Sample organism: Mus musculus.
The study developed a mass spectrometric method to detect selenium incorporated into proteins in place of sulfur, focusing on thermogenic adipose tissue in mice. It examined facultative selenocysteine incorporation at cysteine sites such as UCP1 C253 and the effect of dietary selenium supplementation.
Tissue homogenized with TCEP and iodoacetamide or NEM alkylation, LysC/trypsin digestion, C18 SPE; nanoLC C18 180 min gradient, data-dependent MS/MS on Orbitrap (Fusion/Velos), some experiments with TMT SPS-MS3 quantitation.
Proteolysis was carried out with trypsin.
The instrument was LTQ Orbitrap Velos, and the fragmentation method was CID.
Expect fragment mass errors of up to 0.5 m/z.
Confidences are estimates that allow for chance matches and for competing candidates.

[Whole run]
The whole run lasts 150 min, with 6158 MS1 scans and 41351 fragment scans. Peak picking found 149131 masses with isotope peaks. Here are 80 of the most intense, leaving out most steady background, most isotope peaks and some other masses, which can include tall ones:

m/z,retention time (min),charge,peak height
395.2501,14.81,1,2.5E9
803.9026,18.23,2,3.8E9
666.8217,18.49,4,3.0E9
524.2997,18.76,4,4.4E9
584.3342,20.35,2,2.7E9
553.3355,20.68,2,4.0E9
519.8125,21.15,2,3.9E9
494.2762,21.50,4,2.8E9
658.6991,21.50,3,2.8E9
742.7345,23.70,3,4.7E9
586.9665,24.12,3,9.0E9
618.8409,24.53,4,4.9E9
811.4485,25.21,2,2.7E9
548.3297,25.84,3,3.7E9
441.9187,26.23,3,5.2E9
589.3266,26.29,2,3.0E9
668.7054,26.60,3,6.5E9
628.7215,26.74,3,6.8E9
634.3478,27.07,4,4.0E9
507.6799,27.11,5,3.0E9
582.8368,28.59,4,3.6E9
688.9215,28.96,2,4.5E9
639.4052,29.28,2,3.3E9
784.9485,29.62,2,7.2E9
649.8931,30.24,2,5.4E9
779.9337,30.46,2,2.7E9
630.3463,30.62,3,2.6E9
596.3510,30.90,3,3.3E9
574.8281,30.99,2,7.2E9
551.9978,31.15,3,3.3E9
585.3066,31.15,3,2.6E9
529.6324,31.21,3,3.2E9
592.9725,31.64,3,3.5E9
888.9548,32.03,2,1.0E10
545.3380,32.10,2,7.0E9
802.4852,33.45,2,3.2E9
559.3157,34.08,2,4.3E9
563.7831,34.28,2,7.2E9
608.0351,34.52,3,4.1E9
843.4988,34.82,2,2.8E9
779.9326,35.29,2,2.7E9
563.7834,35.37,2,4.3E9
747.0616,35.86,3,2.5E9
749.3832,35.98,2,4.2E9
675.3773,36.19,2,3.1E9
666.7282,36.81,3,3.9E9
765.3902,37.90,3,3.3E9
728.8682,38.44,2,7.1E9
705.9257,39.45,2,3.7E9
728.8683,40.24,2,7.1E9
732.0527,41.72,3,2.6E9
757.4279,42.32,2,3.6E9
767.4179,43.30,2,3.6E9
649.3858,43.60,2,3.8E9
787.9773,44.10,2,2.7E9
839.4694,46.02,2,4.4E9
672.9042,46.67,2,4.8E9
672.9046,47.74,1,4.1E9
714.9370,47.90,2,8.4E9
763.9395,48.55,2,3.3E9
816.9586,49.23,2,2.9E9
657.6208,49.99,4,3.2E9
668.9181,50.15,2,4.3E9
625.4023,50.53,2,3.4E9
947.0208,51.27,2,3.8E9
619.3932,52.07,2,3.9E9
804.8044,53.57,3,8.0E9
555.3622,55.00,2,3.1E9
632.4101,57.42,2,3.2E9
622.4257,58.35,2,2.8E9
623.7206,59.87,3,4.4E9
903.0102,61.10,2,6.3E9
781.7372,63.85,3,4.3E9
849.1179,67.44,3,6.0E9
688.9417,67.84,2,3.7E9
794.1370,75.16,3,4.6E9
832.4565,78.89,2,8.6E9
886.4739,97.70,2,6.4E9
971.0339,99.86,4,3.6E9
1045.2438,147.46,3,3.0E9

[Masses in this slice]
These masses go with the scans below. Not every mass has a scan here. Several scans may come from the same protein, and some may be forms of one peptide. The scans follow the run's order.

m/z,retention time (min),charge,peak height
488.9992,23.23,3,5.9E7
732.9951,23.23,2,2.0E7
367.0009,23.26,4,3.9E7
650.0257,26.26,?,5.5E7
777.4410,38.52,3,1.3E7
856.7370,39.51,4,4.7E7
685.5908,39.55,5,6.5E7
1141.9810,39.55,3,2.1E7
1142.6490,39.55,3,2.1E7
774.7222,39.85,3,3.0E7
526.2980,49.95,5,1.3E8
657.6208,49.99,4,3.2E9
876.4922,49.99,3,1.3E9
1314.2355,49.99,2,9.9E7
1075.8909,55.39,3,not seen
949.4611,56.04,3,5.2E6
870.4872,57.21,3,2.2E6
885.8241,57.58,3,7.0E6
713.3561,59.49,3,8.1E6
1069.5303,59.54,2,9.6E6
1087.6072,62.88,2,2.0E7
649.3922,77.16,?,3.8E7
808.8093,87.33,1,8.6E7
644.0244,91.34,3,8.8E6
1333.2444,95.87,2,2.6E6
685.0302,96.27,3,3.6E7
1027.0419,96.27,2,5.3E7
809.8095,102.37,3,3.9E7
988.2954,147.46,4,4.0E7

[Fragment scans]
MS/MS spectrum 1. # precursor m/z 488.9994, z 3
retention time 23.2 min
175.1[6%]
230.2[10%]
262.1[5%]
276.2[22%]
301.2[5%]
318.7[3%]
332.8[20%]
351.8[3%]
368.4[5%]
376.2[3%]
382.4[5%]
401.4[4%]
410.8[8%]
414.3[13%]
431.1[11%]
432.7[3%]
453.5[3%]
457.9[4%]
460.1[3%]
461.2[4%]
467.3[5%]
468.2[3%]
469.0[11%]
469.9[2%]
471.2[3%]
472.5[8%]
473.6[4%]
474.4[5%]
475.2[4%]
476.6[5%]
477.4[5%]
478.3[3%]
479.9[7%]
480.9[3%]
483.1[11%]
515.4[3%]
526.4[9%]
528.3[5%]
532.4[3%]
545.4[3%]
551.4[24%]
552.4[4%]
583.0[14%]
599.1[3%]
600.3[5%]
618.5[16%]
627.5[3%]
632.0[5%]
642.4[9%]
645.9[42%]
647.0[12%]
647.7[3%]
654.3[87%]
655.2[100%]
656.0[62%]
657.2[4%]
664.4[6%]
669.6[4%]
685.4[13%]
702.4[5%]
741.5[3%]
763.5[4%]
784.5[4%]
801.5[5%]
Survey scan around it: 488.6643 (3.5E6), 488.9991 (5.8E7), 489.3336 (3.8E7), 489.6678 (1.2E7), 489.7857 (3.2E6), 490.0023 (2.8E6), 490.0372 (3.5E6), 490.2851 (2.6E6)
Possible sequences:
1. [+229.1629]-ALHLVGLK[+229.1629]R (prob. 0.99)
Fragment assignments: y1 175.1 | b3(2+) 276.2 | b1 301.2 | b4(2+) 332.8 | y4(2+) 351.8 | b6(2+) 410.8 | b2 414.3 | b8(3+) 431.1 | y6(2+) 457.9 | b7(2+) 467.3 | p-H2O(3+) 483.1 | y2-NH3 515.4 | y7(2+) 526.4 | y2 532.4 | b3 551.4 | b3 13C 552.4 | y8(2+) 583.0 | y3-H2O 627.5 | b8(2+) 645.9 | b4 664.4 | y4-NH3 685.4 | y4 702.4 | b5 763.5 | y5 801.5

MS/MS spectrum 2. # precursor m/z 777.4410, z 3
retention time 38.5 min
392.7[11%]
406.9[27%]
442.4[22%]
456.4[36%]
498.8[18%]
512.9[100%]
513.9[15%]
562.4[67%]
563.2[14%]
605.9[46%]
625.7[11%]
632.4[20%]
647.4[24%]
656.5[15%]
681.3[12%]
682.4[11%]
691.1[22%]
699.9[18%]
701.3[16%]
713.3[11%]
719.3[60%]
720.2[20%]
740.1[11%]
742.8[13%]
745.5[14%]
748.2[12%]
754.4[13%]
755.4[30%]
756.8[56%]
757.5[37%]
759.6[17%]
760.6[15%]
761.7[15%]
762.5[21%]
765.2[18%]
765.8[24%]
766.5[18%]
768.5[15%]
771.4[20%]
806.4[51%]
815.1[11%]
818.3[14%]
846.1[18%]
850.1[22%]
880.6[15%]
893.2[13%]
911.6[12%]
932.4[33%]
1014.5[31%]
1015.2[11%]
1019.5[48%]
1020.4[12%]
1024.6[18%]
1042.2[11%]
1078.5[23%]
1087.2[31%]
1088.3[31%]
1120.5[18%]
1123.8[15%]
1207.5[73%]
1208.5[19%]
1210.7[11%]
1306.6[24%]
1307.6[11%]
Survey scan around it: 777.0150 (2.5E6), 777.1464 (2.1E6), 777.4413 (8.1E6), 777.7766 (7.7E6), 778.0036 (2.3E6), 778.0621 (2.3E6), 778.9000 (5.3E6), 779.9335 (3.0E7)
Possible sequences:
1. [+229.1629]-RQGIQVLVSTSNVSSLEGAR (prob. 0.99)
Fragment assignments: b5(2+) 406.9 | b6(2+) 456.4 | b7(2+) 512.9 | b8(2+) 562.4 | b9(2+) 605.9 | y6 632.4 | b10-H2O(2+) 647.4 | b10(2+) 656.5 | b11(2+) 699.9 | y7-H2O or y14-H2O(2+) 701.3 | y7 719.3 | y7 13C 720.2 | b12(2+) 756.8 | p-H2O(3+) 771.4 | b13(2+) 806.4 | y8 818.3 | b14(2+) 850.1 | y17(2+) 880.6 | b6 911.6 | y9 932.4 | b17(2+) 1014.5 | y10 1019.5 | y10 13C 1020.4 | b7 1024.6 | b19(2+) 1078.5 | y11 1120.5 | b8 1123.8 | y12 1207.5 | y12 13C 1208.5 | b9 1210.7 | y13 1306.6 | y13 13C 1307.6

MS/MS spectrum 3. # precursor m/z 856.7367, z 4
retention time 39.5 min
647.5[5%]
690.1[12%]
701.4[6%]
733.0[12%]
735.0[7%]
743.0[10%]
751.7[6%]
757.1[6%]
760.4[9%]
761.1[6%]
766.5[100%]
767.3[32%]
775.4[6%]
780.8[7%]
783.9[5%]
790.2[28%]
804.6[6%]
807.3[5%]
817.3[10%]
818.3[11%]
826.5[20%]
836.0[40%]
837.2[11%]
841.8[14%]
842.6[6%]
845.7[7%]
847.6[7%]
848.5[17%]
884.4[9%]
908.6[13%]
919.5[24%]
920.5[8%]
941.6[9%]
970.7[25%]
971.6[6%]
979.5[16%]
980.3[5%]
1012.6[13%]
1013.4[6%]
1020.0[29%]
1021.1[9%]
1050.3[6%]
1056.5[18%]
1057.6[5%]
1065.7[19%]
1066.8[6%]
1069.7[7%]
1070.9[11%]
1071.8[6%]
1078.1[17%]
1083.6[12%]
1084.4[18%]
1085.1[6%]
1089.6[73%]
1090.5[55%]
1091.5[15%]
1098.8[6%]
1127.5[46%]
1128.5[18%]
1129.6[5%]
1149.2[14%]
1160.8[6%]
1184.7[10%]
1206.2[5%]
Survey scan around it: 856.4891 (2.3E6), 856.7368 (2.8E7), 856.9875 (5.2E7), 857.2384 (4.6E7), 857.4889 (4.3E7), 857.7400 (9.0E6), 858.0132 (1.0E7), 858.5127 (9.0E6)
Possible sequences:
1. [+229.1629]-HFQLEQDK[+229.1629]PK[+229.1629]EQTAHAFVNVLTR (prob. 0.99)
Fragment assignments: y6 701.4 | b8(2+) 743.0 | b13(3+) or y16(3+) 766.5 | b15(3+) 836.0 | y7 848.5 | b5 884.4 | y8 919.5 | y8 13C 920.5 | y15(2+) 970.7 | b6 or b20(3+) 1012.6 | y22(3+) 1020.0 | y9 1056.5 | y9 13C 1057.6 | b12-H2O(2+) 1089.6 | b12(2+) 1098.8 | y10 or b7 1127.5 | y16(2+) or b13(2+) 1149.2 | b14(2+) 1184.7

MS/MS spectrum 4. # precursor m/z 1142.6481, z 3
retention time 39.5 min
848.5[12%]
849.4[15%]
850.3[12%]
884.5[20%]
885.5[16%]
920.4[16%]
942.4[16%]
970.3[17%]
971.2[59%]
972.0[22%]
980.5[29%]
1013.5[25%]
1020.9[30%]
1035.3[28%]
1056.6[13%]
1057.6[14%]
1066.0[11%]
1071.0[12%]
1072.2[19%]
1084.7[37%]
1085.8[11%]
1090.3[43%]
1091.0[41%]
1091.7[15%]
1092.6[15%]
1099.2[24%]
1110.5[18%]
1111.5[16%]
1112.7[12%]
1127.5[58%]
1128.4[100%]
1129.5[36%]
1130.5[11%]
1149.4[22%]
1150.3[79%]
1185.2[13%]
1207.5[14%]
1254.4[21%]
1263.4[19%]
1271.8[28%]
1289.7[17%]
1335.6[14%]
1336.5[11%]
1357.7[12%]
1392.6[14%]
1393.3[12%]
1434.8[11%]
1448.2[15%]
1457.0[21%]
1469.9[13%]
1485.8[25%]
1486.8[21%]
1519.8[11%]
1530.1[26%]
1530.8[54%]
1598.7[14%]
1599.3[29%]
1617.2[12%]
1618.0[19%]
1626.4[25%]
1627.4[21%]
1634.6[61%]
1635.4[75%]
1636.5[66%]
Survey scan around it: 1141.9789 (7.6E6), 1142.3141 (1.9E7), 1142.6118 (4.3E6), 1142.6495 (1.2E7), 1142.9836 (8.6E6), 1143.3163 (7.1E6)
Possible sequences:
1. [+229.1629]-HFQLEQDK[+229.1629]PK[+229.1629]EQTAHAFVN[+0.9840]VLTR selected as M+1 (prob. 0.25)
2. [+229.1629]-HFQLEQ[+0.9840]DK[+229.1629]PK[+229.1629]EQTAHAFVNVLTR selected as M+1 (prob. 0.10)
Fragment assignments (best match): y7 849.4 | b5 884.5 | y8 920.4 | y15(2+) 971.2 | y9 1057.6 | b7-NH3 or y10-H2O 1110.5 | b7 1127.5 | y10 1128.4 | y10 13C 1129.5 | b13(2+) or y16(2+) 1149.4 | y17(2+) 1207.5 | y19(2+) 1335.6 | y12 1357.7 | y22(2+) 1530.1

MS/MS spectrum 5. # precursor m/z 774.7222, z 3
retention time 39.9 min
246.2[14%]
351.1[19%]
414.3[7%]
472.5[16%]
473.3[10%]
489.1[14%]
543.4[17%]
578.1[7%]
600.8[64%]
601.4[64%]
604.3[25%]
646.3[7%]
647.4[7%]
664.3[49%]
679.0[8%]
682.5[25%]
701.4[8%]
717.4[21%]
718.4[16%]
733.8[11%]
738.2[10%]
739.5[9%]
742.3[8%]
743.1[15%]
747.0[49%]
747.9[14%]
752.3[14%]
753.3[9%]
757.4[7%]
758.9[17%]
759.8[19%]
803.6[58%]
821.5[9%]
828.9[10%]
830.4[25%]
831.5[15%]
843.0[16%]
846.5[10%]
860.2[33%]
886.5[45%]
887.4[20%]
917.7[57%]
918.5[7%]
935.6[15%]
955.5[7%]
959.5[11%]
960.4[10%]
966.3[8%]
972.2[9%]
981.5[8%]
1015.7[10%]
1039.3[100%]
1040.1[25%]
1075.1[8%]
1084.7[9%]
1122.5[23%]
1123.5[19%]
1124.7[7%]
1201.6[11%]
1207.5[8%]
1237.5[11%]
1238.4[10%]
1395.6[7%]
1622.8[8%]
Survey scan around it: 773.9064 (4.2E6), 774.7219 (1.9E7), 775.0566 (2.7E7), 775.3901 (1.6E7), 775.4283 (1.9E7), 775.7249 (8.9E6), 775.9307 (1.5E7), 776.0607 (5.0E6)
Possible sequences:
1. [+229.1629]-RAEDGS[+27.9949]VIDYELIDQDAR (prob. 0.80)
Fragment assignments: y2 246.2 | b4(2+) 351.1 | y4 489.1 | b8(2+) 543.4 | b9(2+) 600.8 | y5 604.3 | b10(2+) 682.5 | b4 701.4 | y6 717.4 | b11(2+) 747.0 | b12(2+) 803.6 | y7 830.4 | y7 13C 831.5 | b13(2+) 860.2 | b14(2+) 917.7 | b7-NH3 955.5 | y8 959.5 | b15(2+) 981.5 | b16(2+) 1039.3 | y9 1122.5 | y9 13C 1123.5 | y10 1237.5 | y10 13C 1238.4

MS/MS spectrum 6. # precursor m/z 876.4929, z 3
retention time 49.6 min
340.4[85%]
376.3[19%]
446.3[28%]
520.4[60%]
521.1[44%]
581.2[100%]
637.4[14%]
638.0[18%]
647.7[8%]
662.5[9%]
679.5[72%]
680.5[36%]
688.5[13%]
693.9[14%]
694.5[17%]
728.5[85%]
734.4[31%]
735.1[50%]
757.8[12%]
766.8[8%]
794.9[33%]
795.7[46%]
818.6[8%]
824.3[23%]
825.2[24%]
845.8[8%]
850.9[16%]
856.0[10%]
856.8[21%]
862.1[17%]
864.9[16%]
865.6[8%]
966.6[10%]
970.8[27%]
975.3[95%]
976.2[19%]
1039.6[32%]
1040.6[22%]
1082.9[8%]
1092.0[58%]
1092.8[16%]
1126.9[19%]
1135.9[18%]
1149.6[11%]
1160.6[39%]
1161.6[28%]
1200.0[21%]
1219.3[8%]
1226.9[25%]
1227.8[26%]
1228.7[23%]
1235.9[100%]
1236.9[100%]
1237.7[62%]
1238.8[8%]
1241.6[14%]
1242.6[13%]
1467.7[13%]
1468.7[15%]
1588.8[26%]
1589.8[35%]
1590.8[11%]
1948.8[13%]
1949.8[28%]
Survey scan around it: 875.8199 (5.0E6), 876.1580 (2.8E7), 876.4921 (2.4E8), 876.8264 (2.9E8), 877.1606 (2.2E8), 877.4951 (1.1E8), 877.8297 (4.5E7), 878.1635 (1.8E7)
Possible sequences:
1. [+229.1629]-TDLEK[+229.1629]DIISDTSGDFRK[+229.1629] (prob. 0.99)
Fragment assignments: y3(2+) 340.4 | y1 376.3 | b2 446.3 | y7(2+) 520.4 | b6(2+) 581.2 | b7(2+) 637.4 | y13(3+) 647.7 | y3-NH3 662.5 | y3 679.5 | y3 13C 680.5 | b4 688.5 | b8(2+) 693.9 | y15(3+) or b9-H2O(2+) 728.5 | y11(2+) 734.4 | y16(3+) 766.8 | b10(2+) 794.9 | b11(2+) 845.8 | y13(2+) 970.8 | b14(2+) 975.3 | y7 1039.6 | y7 13C 1040.6 | y15(2+) 1092.0 | b16(2+) 1126.9 | y16(2+) 1149.6 | b6 1160.6 | b6 13C 1161.6 | y9 1241.6 | y9 13C 1242.6 | y11 1467.7 | y11 13C 1468.7 | b10 1588.8

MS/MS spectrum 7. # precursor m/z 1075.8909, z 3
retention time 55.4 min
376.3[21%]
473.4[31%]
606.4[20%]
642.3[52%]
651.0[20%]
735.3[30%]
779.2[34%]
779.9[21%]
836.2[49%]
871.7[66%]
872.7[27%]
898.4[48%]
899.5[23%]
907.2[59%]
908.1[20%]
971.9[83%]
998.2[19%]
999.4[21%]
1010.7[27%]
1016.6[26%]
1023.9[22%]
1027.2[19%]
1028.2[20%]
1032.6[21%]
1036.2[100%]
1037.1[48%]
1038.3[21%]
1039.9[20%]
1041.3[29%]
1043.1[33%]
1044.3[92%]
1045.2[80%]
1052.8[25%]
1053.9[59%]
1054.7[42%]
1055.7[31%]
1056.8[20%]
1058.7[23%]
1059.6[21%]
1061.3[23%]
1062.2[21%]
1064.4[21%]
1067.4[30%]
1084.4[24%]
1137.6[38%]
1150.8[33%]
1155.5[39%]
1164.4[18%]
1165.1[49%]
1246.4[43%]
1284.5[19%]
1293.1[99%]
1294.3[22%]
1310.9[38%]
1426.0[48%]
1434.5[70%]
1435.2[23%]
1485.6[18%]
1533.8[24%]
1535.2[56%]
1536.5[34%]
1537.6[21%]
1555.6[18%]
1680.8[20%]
Possible sequences:
1. [+229.1629]-EPADAK[+229.1629]TEEQIAAEEAWYETEK[+229.1629] (prob. 0.99)
Fragment assignments: y1 376.3 | y3 606.4 | b4 642.3 | b8(2+) 651.0 | y4 735.3 | b10(2+) 779.9 | b11(2+) 836.2 | b12(2+) 871.7 | y5 898.4 | y5 13C 899.5 | b13(2+) 907.2 | b14(2+) 971.9 | b15-H2O(2+) 1027.2 | y15(2+) 1028.2 | b15(2+) 1036.2 | y6 1084.4 | y7 1155.5 | b17(2+) 1165.1 | b18(2+) 1246.4 | y8 1284.5 | y18(2+) 1293.1 | b19(2+) 1310.9 | b21(2+) 1426.0 | y21(2+) 1434.5 | y11 1555.6

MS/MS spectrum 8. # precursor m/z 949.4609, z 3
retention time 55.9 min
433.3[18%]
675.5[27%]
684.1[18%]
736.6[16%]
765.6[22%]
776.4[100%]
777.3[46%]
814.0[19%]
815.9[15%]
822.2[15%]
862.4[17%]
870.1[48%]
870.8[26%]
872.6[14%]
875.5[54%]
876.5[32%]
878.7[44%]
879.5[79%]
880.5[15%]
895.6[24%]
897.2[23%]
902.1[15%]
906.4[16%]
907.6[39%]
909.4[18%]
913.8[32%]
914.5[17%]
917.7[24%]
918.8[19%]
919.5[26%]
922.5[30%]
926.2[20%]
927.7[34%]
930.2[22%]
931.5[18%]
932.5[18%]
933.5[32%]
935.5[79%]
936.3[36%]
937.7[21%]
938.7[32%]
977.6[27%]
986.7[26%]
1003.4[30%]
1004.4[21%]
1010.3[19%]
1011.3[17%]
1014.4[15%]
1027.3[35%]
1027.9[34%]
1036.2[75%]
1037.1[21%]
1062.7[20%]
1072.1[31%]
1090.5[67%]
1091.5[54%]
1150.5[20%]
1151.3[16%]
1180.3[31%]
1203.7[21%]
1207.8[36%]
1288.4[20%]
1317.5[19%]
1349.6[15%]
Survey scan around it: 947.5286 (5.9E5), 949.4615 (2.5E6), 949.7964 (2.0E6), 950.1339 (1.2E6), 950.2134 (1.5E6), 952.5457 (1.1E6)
Possible sequences:
1. [+229.1629]-TGGTYGEDLGADYNLSQVC[+125.0477]DGK[+229.1629] (prob. 0.99)
Fragment assignments: y2 433.3 | b12(2+) 684.1 | b13(2+) 765.6 | y4 776.4 | y4 13C 777.3 | y13(2+) 862.4 | b15-H2O(2+) 870.1 | y5 875.5 | y5 13C 876.5 | b15(2+) 878.7 | b7 895.6 | b16(2+) 922.5 | b17-H2O(2+) 977.6 | b17(2+) 986.7 | y6 1003.4 | y6 13C 1004.4 | b8 1010.3 | b18(2+) 1036.2 | y7 1090.5 | y7 13C 1091.5 | b10 1180.3 | y8 1203.7 | b20(2+) 1207.8 | y9 1317.5

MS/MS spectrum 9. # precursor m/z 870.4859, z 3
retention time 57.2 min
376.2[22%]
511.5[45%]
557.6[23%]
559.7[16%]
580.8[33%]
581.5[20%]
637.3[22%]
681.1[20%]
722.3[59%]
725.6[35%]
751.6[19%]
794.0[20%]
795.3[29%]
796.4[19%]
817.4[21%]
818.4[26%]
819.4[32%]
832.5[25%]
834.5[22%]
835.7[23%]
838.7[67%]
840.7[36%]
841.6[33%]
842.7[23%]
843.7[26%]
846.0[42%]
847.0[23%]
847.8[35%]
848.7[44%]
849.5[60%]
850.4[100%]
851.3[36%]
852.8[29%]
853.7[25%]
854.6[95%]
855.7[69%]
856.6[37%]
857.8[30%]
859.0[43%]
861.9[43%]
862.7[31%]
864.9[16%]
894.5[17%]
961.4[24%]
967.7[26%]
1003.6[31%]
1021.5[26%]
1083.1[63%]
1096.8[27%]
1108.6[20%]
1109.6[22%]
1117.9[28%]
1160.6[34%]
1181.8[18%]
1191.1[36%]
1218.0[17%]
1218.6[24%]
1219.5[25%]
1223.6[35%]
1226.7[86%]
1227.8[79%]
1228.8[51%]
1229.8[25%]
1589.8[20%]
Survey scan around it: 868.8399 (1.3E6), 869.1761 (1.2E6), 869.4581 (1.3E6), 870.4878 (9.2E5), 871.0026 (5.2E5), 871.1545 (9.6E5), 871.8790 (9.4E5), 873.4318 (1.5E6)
Possible sequences:
1. [+229.1629]-TDLEK[+229.1629]DIISDT[-18.0106]SGDFRK[+229.1629] (prob. 0.45)
2. [+229.1629]-TDLEK[+229.1629]DIISDTS[-18.0106]GDFRK[+229.1629] (prob. 0.35)
3. [+229.1629]-TDLEK[+229.1629]DIISDTSGD[-18.0106]FRK[+229.1629] (prob. 0.10)
The doubt is over which residue is modified.
Fragment assignments (best match): y1 376.2 | y7(2+) 511.5 | b6(2+) 580.8 | b7(2+) 637.3 | y15(3+) 722.3 | y11(2+) 725.6 | b10(2+) 795.3 | y13(2+) 961.4 | y7 1021.5 | y15(2+) 1083.1 | b16-H2O(2+) 1108.6 | b16(2+) 1117.9 | b6 1160.6 | y9 1223.6

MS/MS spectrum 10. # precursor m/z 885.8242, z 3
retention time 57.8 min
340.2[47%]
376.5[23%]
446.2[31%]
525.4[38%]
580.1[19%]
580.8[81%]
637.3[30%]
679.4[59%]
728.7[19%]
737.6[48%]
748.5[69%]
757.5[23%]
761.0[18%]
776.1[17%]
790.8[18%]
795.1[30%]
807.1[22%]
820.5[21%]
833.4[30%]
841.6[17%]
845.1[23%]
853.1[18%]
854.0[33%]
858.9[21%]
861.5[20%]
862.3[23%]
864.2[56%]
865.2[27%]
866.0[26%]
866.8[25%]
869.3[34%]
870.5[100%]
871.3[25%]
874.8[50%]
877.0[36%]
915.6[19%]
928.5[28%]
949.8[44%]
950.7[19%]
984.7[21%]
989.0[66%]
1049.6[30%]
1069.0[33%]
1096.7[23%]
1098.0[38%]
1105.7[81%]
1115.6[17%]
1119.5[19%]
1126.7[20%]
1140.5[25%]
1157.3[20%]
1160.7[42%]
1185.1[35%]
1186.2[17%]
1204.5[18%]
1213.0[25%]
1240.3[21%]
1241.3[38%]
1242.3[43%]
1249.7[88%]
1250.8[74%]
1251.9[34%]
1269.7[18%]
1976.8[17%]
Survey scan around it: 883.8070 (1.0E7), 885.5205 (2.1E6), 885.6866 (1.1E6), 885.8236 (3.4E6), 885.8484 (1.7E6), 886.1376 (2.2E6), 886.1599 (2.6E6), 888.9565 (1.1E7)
Against scan 6, this peptide measures about 27.99 Da heavier. Shared peaks include that scan's b2, b6, b6(2+), b7(2+), b10(2+), y1, y3 and y3(2+). Moved by the same mass, divided by the ion's charge: scan 6's b14(2+) to 989.0, b16(2+) to 1140.5, y9 to 1269.7, y11(2+) to 748.5, y13(2+) to 984.7.
Possible sequences:
1. [+229.1629]-TDLEK[+229.1629]DIISDTS[+27.9949]GDFRK[+229.1629] (prob. 0.70)
2. [+229.1629]-TDLEK[+229.1629]DIISDT[+27.9949]SGDFRK[+229.1629] (prob. 0.15)
The doubt is over which residue is modified.
Fragment assignments (best match): y3(2+) 340.2 | y1 376.5 | b2 446.2 | b6(2+) 580.8 | b7(2+) 637.3 | y3 679.4 | b9-H2O(2+) 728.7 | b9(2+) or y15(3+) 737.6 | y11(2+) 748.5 | b16(3+) 761.0 | y16(3+) 776.1 | b10(2+) 795.1 | y5-H2O 833.4 | y13(2+) 984.7 | b14(2+) 989.0 | y15-H2O(2+) 1096.7 | y15(2+) 1105.7 | b16(2+) 1140.5 | b6 1160.7 | y9 1269.7 | b14 1976.8

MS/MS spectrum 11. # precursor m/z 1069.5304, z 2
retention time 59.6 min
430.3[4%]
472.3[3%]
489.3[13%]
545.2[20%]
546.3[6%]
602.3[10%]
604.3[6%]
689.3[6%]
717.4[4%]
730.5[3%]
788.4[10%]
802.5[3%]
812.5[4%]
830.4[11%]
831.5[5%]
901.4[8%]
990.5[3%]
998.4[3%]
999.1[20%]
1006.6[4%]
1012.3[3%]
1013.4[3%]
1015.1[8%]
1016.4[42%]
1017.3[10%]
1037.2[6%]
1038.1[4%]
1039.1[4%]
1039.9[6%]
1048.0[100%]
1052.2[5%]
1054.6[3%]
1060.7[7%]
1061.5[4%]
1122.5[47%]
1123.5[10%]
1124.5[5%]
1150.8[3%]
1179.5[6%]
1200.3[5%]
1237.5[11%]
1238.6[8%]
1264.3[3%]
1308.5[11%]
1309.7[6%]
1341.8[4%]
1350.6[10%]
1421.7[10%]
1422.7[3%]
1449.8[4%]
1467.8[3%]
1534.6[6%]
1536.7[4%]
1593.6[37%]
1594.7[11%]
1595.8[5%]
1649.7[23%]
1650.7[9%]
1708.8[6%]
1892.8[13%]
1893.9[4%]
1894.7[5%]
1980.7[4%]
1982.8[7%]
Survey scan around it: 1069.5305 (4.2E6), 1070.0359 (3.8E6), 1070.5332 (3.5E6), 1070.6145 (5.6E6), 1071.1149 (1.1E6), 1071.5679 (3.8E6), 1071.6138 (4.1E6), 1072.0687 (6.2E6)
Possible sequences:
1. [+229.1629]-AEDGSVIDYELIDQDAR (prob. 0.99)
Fragment assignments: b2 430.3 | y4-NH3 472.3 | y4 489.3 | b3 545.2 | b3 13C 546.3 | b4 602.3 | y5 604.3 | b5 689.3 | y6 717.4 | b6 788.4 | y7-H2O 812.5 | y7 830.4 | y7 13C 831.5 | b7 901.4 | b8-H2O 998.4 | b8 1016.4 | b8 13C 1017.3 | p-H2O(2+) 1060.7 | y9 1122.5 | y9 13C 1123.5 | b9 1179.5 | y10 1237.5 | y10 13C 1238.6 | b10 1308.5 | b10 13C 1309.7 | y11 1350.6 | b11 1421.7 | b11 13C 1422.7 | y12 1449.8 | b12 1534.6 | y13 1536.7 | y14 1593.6 | y14 13C 1594.7 | b13 1649.7 | b13 13C 1650.7 | y15 1708.8 | b15 1892.8 | b15 13C 1893.9

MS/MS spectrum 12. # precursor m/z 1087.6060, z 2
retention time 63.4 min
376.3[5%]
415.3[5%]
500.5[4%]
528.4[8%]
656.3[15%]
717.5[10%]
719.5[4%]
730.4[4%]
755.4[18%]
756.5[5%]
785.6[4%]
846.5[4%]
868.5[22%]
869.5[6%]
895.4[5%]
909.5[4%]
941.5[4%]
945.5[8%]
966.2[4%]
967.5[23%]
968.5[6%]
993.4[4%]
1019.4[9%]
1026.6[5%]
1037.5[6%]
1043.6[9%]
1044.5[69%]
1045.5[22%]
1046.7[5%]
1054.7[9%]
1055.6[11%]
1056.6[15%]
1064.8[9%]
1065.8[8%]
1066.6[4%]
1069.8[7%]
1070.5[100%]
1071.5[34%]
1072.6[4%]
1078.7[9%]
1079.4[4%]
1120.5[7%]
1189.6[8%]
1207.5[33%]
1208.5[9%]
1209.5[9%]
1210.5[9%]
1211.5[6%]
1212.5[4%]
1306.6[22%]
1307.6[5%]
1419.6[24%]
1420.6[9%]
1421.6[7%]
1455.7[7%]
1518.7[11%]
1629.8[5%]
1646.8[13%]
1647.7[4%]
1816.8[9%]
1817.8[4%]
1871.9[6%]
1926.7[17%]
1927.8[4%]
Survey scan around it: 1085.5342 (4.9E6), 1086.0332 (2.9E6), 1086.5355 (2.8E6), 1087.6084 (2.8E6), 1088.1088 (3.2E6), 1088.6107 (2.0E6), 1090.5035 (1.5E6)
Against scan 2, this peptide measures about 156.10 Da lighter. Shared peaks include that scan's y7, y10, y11, y12 and y13. Moved by the same mass: that scan's b6 to 755.4 (b5 here), b7 to 868.5 (b6 here), b8 to 967.5 (b7 here), b9 to 1054.7 (b8 here).
Possible sequences:
1. [+229.1629]-QGIQVLVSTSNVSSLEGAR (prob. 0.99)
Fragment assignments: b2 415.3 | b4 656.3 | y7 719.5 | b5 755.4 | b5 13C 756.5 | b6 868.5 | b6 13C 869.5 | b7 967.5 | b7 13C 968.5 | y10 1019.4 | a8 1026.6 | b8-NH3 1037.5 | b8 1054.7 | p-H2O(2+) 1078.7 | y11 1120.5 | y12-H2O 1189.6 | y12 1207.5 | y12 13C 1208.5 | y13 1306.6 | y13 13C 1307.6 | y14 1419.6 | y14 13C 1420.6 | b12 1455.7 | y15 1518.7 | b14 1629.8 | y16 1646.8 | y16 13C 1647.7 | y18 1816.8 | y18 13C 1817.8 | b16 1871.9

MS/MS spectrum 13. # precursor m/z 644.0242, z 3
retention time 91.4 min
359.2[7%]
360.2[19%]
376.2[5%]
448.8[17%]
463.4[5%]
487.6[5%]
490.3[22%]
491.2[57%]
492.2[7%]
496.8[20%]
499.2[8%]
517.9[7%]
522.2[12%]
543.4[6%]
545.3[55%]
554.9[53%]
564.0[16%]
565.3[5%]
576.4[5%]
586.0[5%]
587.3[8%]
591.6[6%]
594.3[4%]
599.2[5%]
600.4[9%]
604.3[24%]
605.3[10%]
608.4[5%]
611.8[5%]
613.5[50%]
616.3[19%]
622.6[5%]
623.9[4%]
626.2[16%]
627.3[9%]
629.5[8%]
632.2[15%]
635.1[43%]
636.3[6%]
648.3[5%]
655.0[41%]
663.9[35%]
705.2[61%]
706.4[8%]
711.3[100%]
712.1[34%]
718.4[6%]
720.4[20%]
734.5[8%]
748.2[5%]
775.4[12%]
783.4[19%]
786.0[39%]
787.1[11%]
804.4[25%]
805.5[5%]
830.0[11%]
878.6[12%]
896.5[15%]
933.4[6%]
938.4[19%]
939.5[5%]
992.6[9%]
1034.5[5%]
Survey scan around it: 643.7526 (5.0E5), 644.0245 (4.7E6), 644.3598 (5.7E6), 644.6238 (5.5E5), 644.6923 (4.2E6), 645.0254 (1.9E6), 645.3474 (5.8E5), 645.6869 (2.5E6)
Possible sequences:
1. [+229.1629]-ELDPVLTEVTLMNAR (prob. 0.99)
Fragment assignments: b1 359.2 | y3 360.2 | b7-H2O(2+) 490.3 | y4 491.2 | y4 13C 492.2 | y9(2+) 517.9 | b8-H2O(2+) 554.9 | b8(2+) 564.0 | b3 587.3 | y5 604.3 | y5 13C 605.3 | b9(2+) 613.5 | y11(2+) 623.9 | b10-H2O(2+) 655.0 | b10(2+) 663.9 | y6 705.2 | y6 13C 706.4 | b11-H2O(2+) 711.3 | b11(2+) 720.4 | b5 783.4 | b12(2+) 786.0 | y7 804.4 | y7 13C 805.5 | b14(2+) or b6-H2O 878.6 | b6 896.5 | y8 933.4 | y9 1034.5

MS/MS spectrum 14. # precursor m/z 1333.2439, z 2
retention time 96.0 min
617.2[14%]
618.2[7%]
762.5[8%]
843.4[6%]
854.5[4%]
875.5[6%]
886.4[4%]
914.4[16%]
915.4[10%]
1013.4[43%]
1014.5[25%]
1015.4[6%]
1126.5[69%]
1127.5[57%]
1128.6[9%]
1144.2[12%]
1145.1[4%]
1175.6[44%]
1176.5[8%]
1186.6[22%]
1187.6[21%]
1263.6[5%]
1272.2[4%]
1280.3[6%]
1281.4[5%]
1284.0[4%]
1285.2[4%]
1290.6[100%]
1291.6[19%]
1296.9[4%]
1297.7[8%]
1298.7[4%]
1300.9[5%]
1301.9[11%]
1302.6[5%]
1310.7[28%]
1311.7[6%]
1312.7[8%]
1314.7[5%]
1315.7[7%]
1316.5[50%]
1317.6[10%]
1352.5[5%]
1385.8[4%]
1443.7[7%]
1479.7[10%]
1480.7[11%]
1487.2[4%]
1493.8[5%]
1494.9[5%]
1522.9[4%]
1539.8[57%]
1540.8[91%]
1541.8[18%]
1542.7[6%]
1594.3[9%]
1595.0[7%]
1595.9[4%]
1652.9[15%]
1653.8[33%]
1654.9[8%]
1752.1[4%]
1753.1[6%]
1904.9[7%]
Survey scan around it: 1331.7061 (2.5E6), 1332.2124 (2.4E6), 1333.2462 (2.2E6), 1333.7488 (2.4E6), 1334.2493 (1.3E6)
Possible sequences:
1. [+229.1629]-EEEPEAVLPGAQPTLIS[+27.9949]AISK[+229.1629] (prob. 0.50)
2. [+229.1629]-EEEPEAVLPGAQPTLISAIS[+27.9949]K[+229.1629] (prob. 0.35)
The doubt is over which residue is modified.
Fragment assignments (best match): b3 617.2 | b3 13C 618.2 | y5 762.5 | b5 843.4 | y6 875.5 | a6 886.4 | b6 914.4 | b6 13C 915.4 | b7 1013.4 | b7 13C 1014.5 | b8 1126.5 | b8 13C 1127.5 | y9 1186.6 | y9 13C 1187.6 | b10-NH3 1263.6 | y10-NH3 1297.7 | y10-NH3 13C 1298.7 | y10 1314.7 | y11 1385.8 | b12 1479.7 | y13-NH3 1522.9 | y13 1539.8 | y14 1652.9 | y15 1752.1

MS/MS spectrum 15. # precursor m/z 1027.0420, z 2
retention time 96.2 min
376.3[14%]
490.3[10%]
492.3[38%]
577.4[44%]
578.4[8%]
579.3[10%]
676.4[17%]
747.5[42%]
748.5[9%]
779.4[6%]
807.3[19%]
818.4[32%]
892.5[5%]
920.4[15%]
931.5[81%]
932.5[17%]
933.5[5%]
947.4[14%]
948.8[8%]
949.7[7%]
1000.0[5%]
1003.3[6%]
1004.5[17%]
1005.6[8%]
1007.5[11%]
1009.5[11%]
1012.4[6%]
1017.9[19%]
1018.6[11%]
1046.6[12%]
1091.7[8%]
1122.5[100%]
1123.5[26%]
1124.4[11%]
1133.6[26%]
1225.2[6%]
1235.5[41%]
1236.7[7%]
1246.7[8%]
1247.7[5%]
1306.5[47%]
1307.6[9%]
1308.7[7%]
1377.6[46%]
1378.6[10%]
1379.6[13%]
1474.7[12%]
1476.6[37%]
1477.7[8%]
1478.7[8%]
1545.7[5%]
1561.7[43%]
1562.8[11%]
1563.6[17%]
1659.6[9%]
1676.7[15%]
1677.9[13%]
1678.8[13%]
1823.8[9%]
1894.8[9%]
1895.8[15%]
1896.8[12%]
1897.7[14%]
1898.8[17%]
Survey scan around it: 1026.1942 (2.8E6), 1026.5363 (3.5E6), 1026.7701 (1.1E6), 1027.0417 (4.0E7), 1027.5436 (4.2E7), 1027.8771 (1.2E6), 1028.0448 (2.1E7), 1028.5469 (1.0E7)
Possible sequences:
1. [+229.1629]-FDSC[+125.0477]LSDLAAVSNK[+229.1629] (prob. 0.99)
Fragment assignments: y1 376.3 | y2 490.3 | b2 492.3 | y3 577.4 | y3 13C 578.4 | b3 579.3 | y4 676.4 | y5 747.5 | y5 13C 748.5 | a4 779.4 | b4 807.3 | y6 818.4 | a5 892.5 | b5 920.4 | y7 931.5 | y7 13C 932.5 | b6 1007.5 | p-H2O(2+) 1017.9 | y8 1046.6 | b7 1122.5 | b7 13C 1123.5 | y9 1133.6 | b8 1235.5 | b8 13C 1236.7 | y10 1246.7 | y10 13C 1247.7 | b9 1306.5 | b9 13C 1307.6 | b10 1377.6 | b10 13C 1378.6 | y11 1474.7 | b11 1476.6 | b11 13C 1477.7 | b12-H2O 1545.7 | y12 1561.7 | y12 13C 1562.8 | b12 1563.6 | y13 1676.7 | y13 13C 1677.9

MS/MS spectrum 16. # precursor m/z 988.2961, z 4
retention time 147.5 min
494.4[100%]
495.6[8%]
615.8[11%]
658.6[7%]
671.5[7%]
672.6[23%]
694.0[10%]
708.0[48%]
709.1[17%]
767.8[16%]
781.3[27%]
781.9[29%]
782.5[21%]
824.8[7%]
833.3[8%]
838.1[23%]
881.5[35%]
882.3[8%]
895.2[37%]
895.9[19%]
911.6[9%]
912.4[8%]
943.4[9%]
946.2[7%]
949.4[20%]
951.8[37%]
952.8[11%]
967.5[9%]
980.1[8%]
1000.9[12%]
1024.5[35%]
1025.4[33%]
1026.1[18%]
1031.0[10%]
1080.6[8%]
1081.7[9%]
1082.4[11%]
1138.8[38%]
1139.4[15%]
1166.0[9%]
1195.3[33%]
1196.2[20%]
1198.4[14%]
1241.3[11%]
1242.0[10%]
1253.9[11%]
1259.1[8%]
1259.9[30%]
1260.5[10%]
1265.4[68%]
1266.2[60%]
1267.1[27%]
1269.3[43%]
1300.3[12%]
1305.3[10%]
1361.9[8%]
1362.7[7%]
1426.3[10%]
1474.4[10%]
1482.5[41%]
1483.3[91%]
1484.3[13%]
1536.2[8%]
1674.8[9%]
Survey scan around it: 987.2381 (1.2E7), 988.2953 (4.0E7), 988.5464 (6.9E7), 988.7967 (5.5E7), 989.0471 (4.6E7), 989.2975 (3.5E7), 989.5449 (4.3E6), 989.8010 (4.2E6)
Possible sequences:
1. [+229.1629]-EVK[+229.1629]GDLENAFLNLVQC[+125.0477]IQNK[+229.1629]PLYFADR (prob. 0.99)
Fragment assignments: b5(2+) 494.4 | y5 671.5 | b8(2+) 672.6 | b9(2+) 708.0 | b10(2+) 781.9 | b11(2+) 838.1 | y7 881.5 | y7 13C 882.3 | b12(2+) 895.2 | y12(2+) 911.6 | b13(2+) 951.8 | b14(2+) 1000.9 | y15(2+) 1081.7 | y16(2+) 1138.8 | y17(2+) 1195.3 | y26(3+) 1198.4 | y22(2+) 1482.5 | b11 1674.8

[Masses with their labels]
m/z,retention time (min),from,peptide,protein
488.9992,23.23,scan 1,[+229.1629]-ALHLVGLK[+229.1629]R,Fasn
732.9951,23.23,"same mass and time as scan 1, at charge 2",[+229.1629]-ALHLVGLK[+229.1629]R,Fasn
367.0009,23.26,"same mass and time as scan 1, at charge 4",[+229.1629]-ALHLVGLK[+229.1629]R,Fasn
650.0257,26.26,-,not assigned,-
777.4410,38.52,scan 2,[+229.1629]-RQGIQVLVSTSNVSSLEGAR,Fasn
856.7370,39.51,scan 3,[+229.1629]-HFQLEQDK[+229.1629]PK[+229.1629]EQTAHAFVNVLTR,Fasn
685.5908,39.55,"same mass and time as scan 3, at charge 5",[+229.1629]-HFQLEQDK[+229.1629]PK[+229.1629]EQTAHAFVNVLTR,Fasn
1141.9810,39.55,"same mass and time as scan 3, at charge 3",[+229.1629]-HFQLEQDK[+229.1629]PK[+229.1629]EQTAHAFVNVLTR,Fasn
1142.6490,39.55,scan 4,[+229.1629]-HFQLEQDK[+229.1629]PK[+229.1629]EQTAHAFVN[+0.9840]VLTR selected as M+1 (only a guess),"Fasn, if the peptide is right"
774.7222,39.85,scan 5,[+229.1629]-RAEDGS[+27.9949]VIDYELIDQDAR (uncertain),"Anxa2, if the peptide is right"
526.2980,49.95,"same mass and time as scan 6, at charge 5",[+229.1629]-TDLEK[+229.1629]DIISDTSGDFRK[+229.1629],Anxa2
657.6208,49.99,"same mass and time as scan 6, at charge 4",[+229.1629]-TDLEK[+229.1629]DIISDTSGDFRK[+229.1629],Anxa2
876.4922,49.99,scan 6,[+229.1629]-TDLEK[+229.1629]DIISDTSGDFRK[+229.1629],Anxa2
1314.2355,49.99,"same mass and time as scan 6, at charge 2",[+229.1629]-TDLEK[+229.1629]DIISDTSGDFRK[+229.1629],Anxa2
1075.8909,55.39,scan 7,[+229.1629]-EPADAK[+229.1629]TEEQIAAEEAWYETEK[+229.1629],Myo18a
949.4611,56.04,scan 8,[+229.1629]-TGGTYGEDLGADYNLSQVC[+125.0477]DGK[+229.1629],Fasn
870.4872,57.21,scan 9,[+229.1629]-TDLEK[+229.1629]DIISDT[-18.0106]SGDFRK[+229.1629] (site uncertain),Anxa2
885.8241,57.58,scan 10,[+229.1629]-TDLEK[+229.1629]DIISDTS[+27.9949]GDFRK[+229.1629] (site uncertain),Anxa2
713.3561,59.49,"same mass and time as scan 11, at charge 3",[+229.1629]-AEDGSVIDYELIDQDAR,Anxa2
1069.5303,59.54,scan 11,[+229.1629]-AEDGSVIDYELIDQDAR,Anxa2
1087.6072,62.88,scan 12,[+229.1629]-QGIQVLVSTSNVSSLEGAR,Fasn
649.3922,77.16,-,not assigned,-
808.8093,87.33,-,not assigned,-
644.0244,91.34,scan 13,[+229.1629]-ELDPVLTEVTLMNAR,Cog4
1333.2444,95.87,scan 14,[+229.1629]-EEEPEAVLPGAQPTLIS[+27.9949]AISK[+229.1629] (site uncertain),Fasn
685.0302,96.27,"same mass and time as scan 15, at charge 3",[+229.1629]-FDSC[+125.0477]LSDLAAVSNK[+229.1629],Cog4
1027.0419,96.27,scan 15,[+229.1629]-FDSC[+125.0477]LSDLAAVSNK[+229.1629],Cog4
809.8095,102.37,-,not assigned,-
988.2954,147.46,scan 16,[+229.1629]-EVK[+229.1629]GDLENAFLNLVQC[+125.0477]IQNK[+229.1629]PLYFADR,Anxa2

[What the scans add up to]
- Scans 1, 2, 3, 8, 12 and 14: 6 peptides of Fatty acid synthase (Fasn, P19096). These scans cover residues 1379-1387, 1509-1531, 1851-1871, 1927-1946 and 2443-2464 of its 2504 residues. Scan 4 may belong here too.
- Scans 6, 9, 10, 11 and 16: 3 peptides of Annexin A2 (Anxa2, P07356). These scans cover residues 153-169, 180-196 and 247-273 of its 339 residues. Scan 5 may belong here too.
- Scans 13 and 15: 2 peptides of Conserved oligomeric Golgi complex subunit 4 (Cog4, Q8R1U1). These scans cover residues 351-365 and 586-599 of its 785 residues.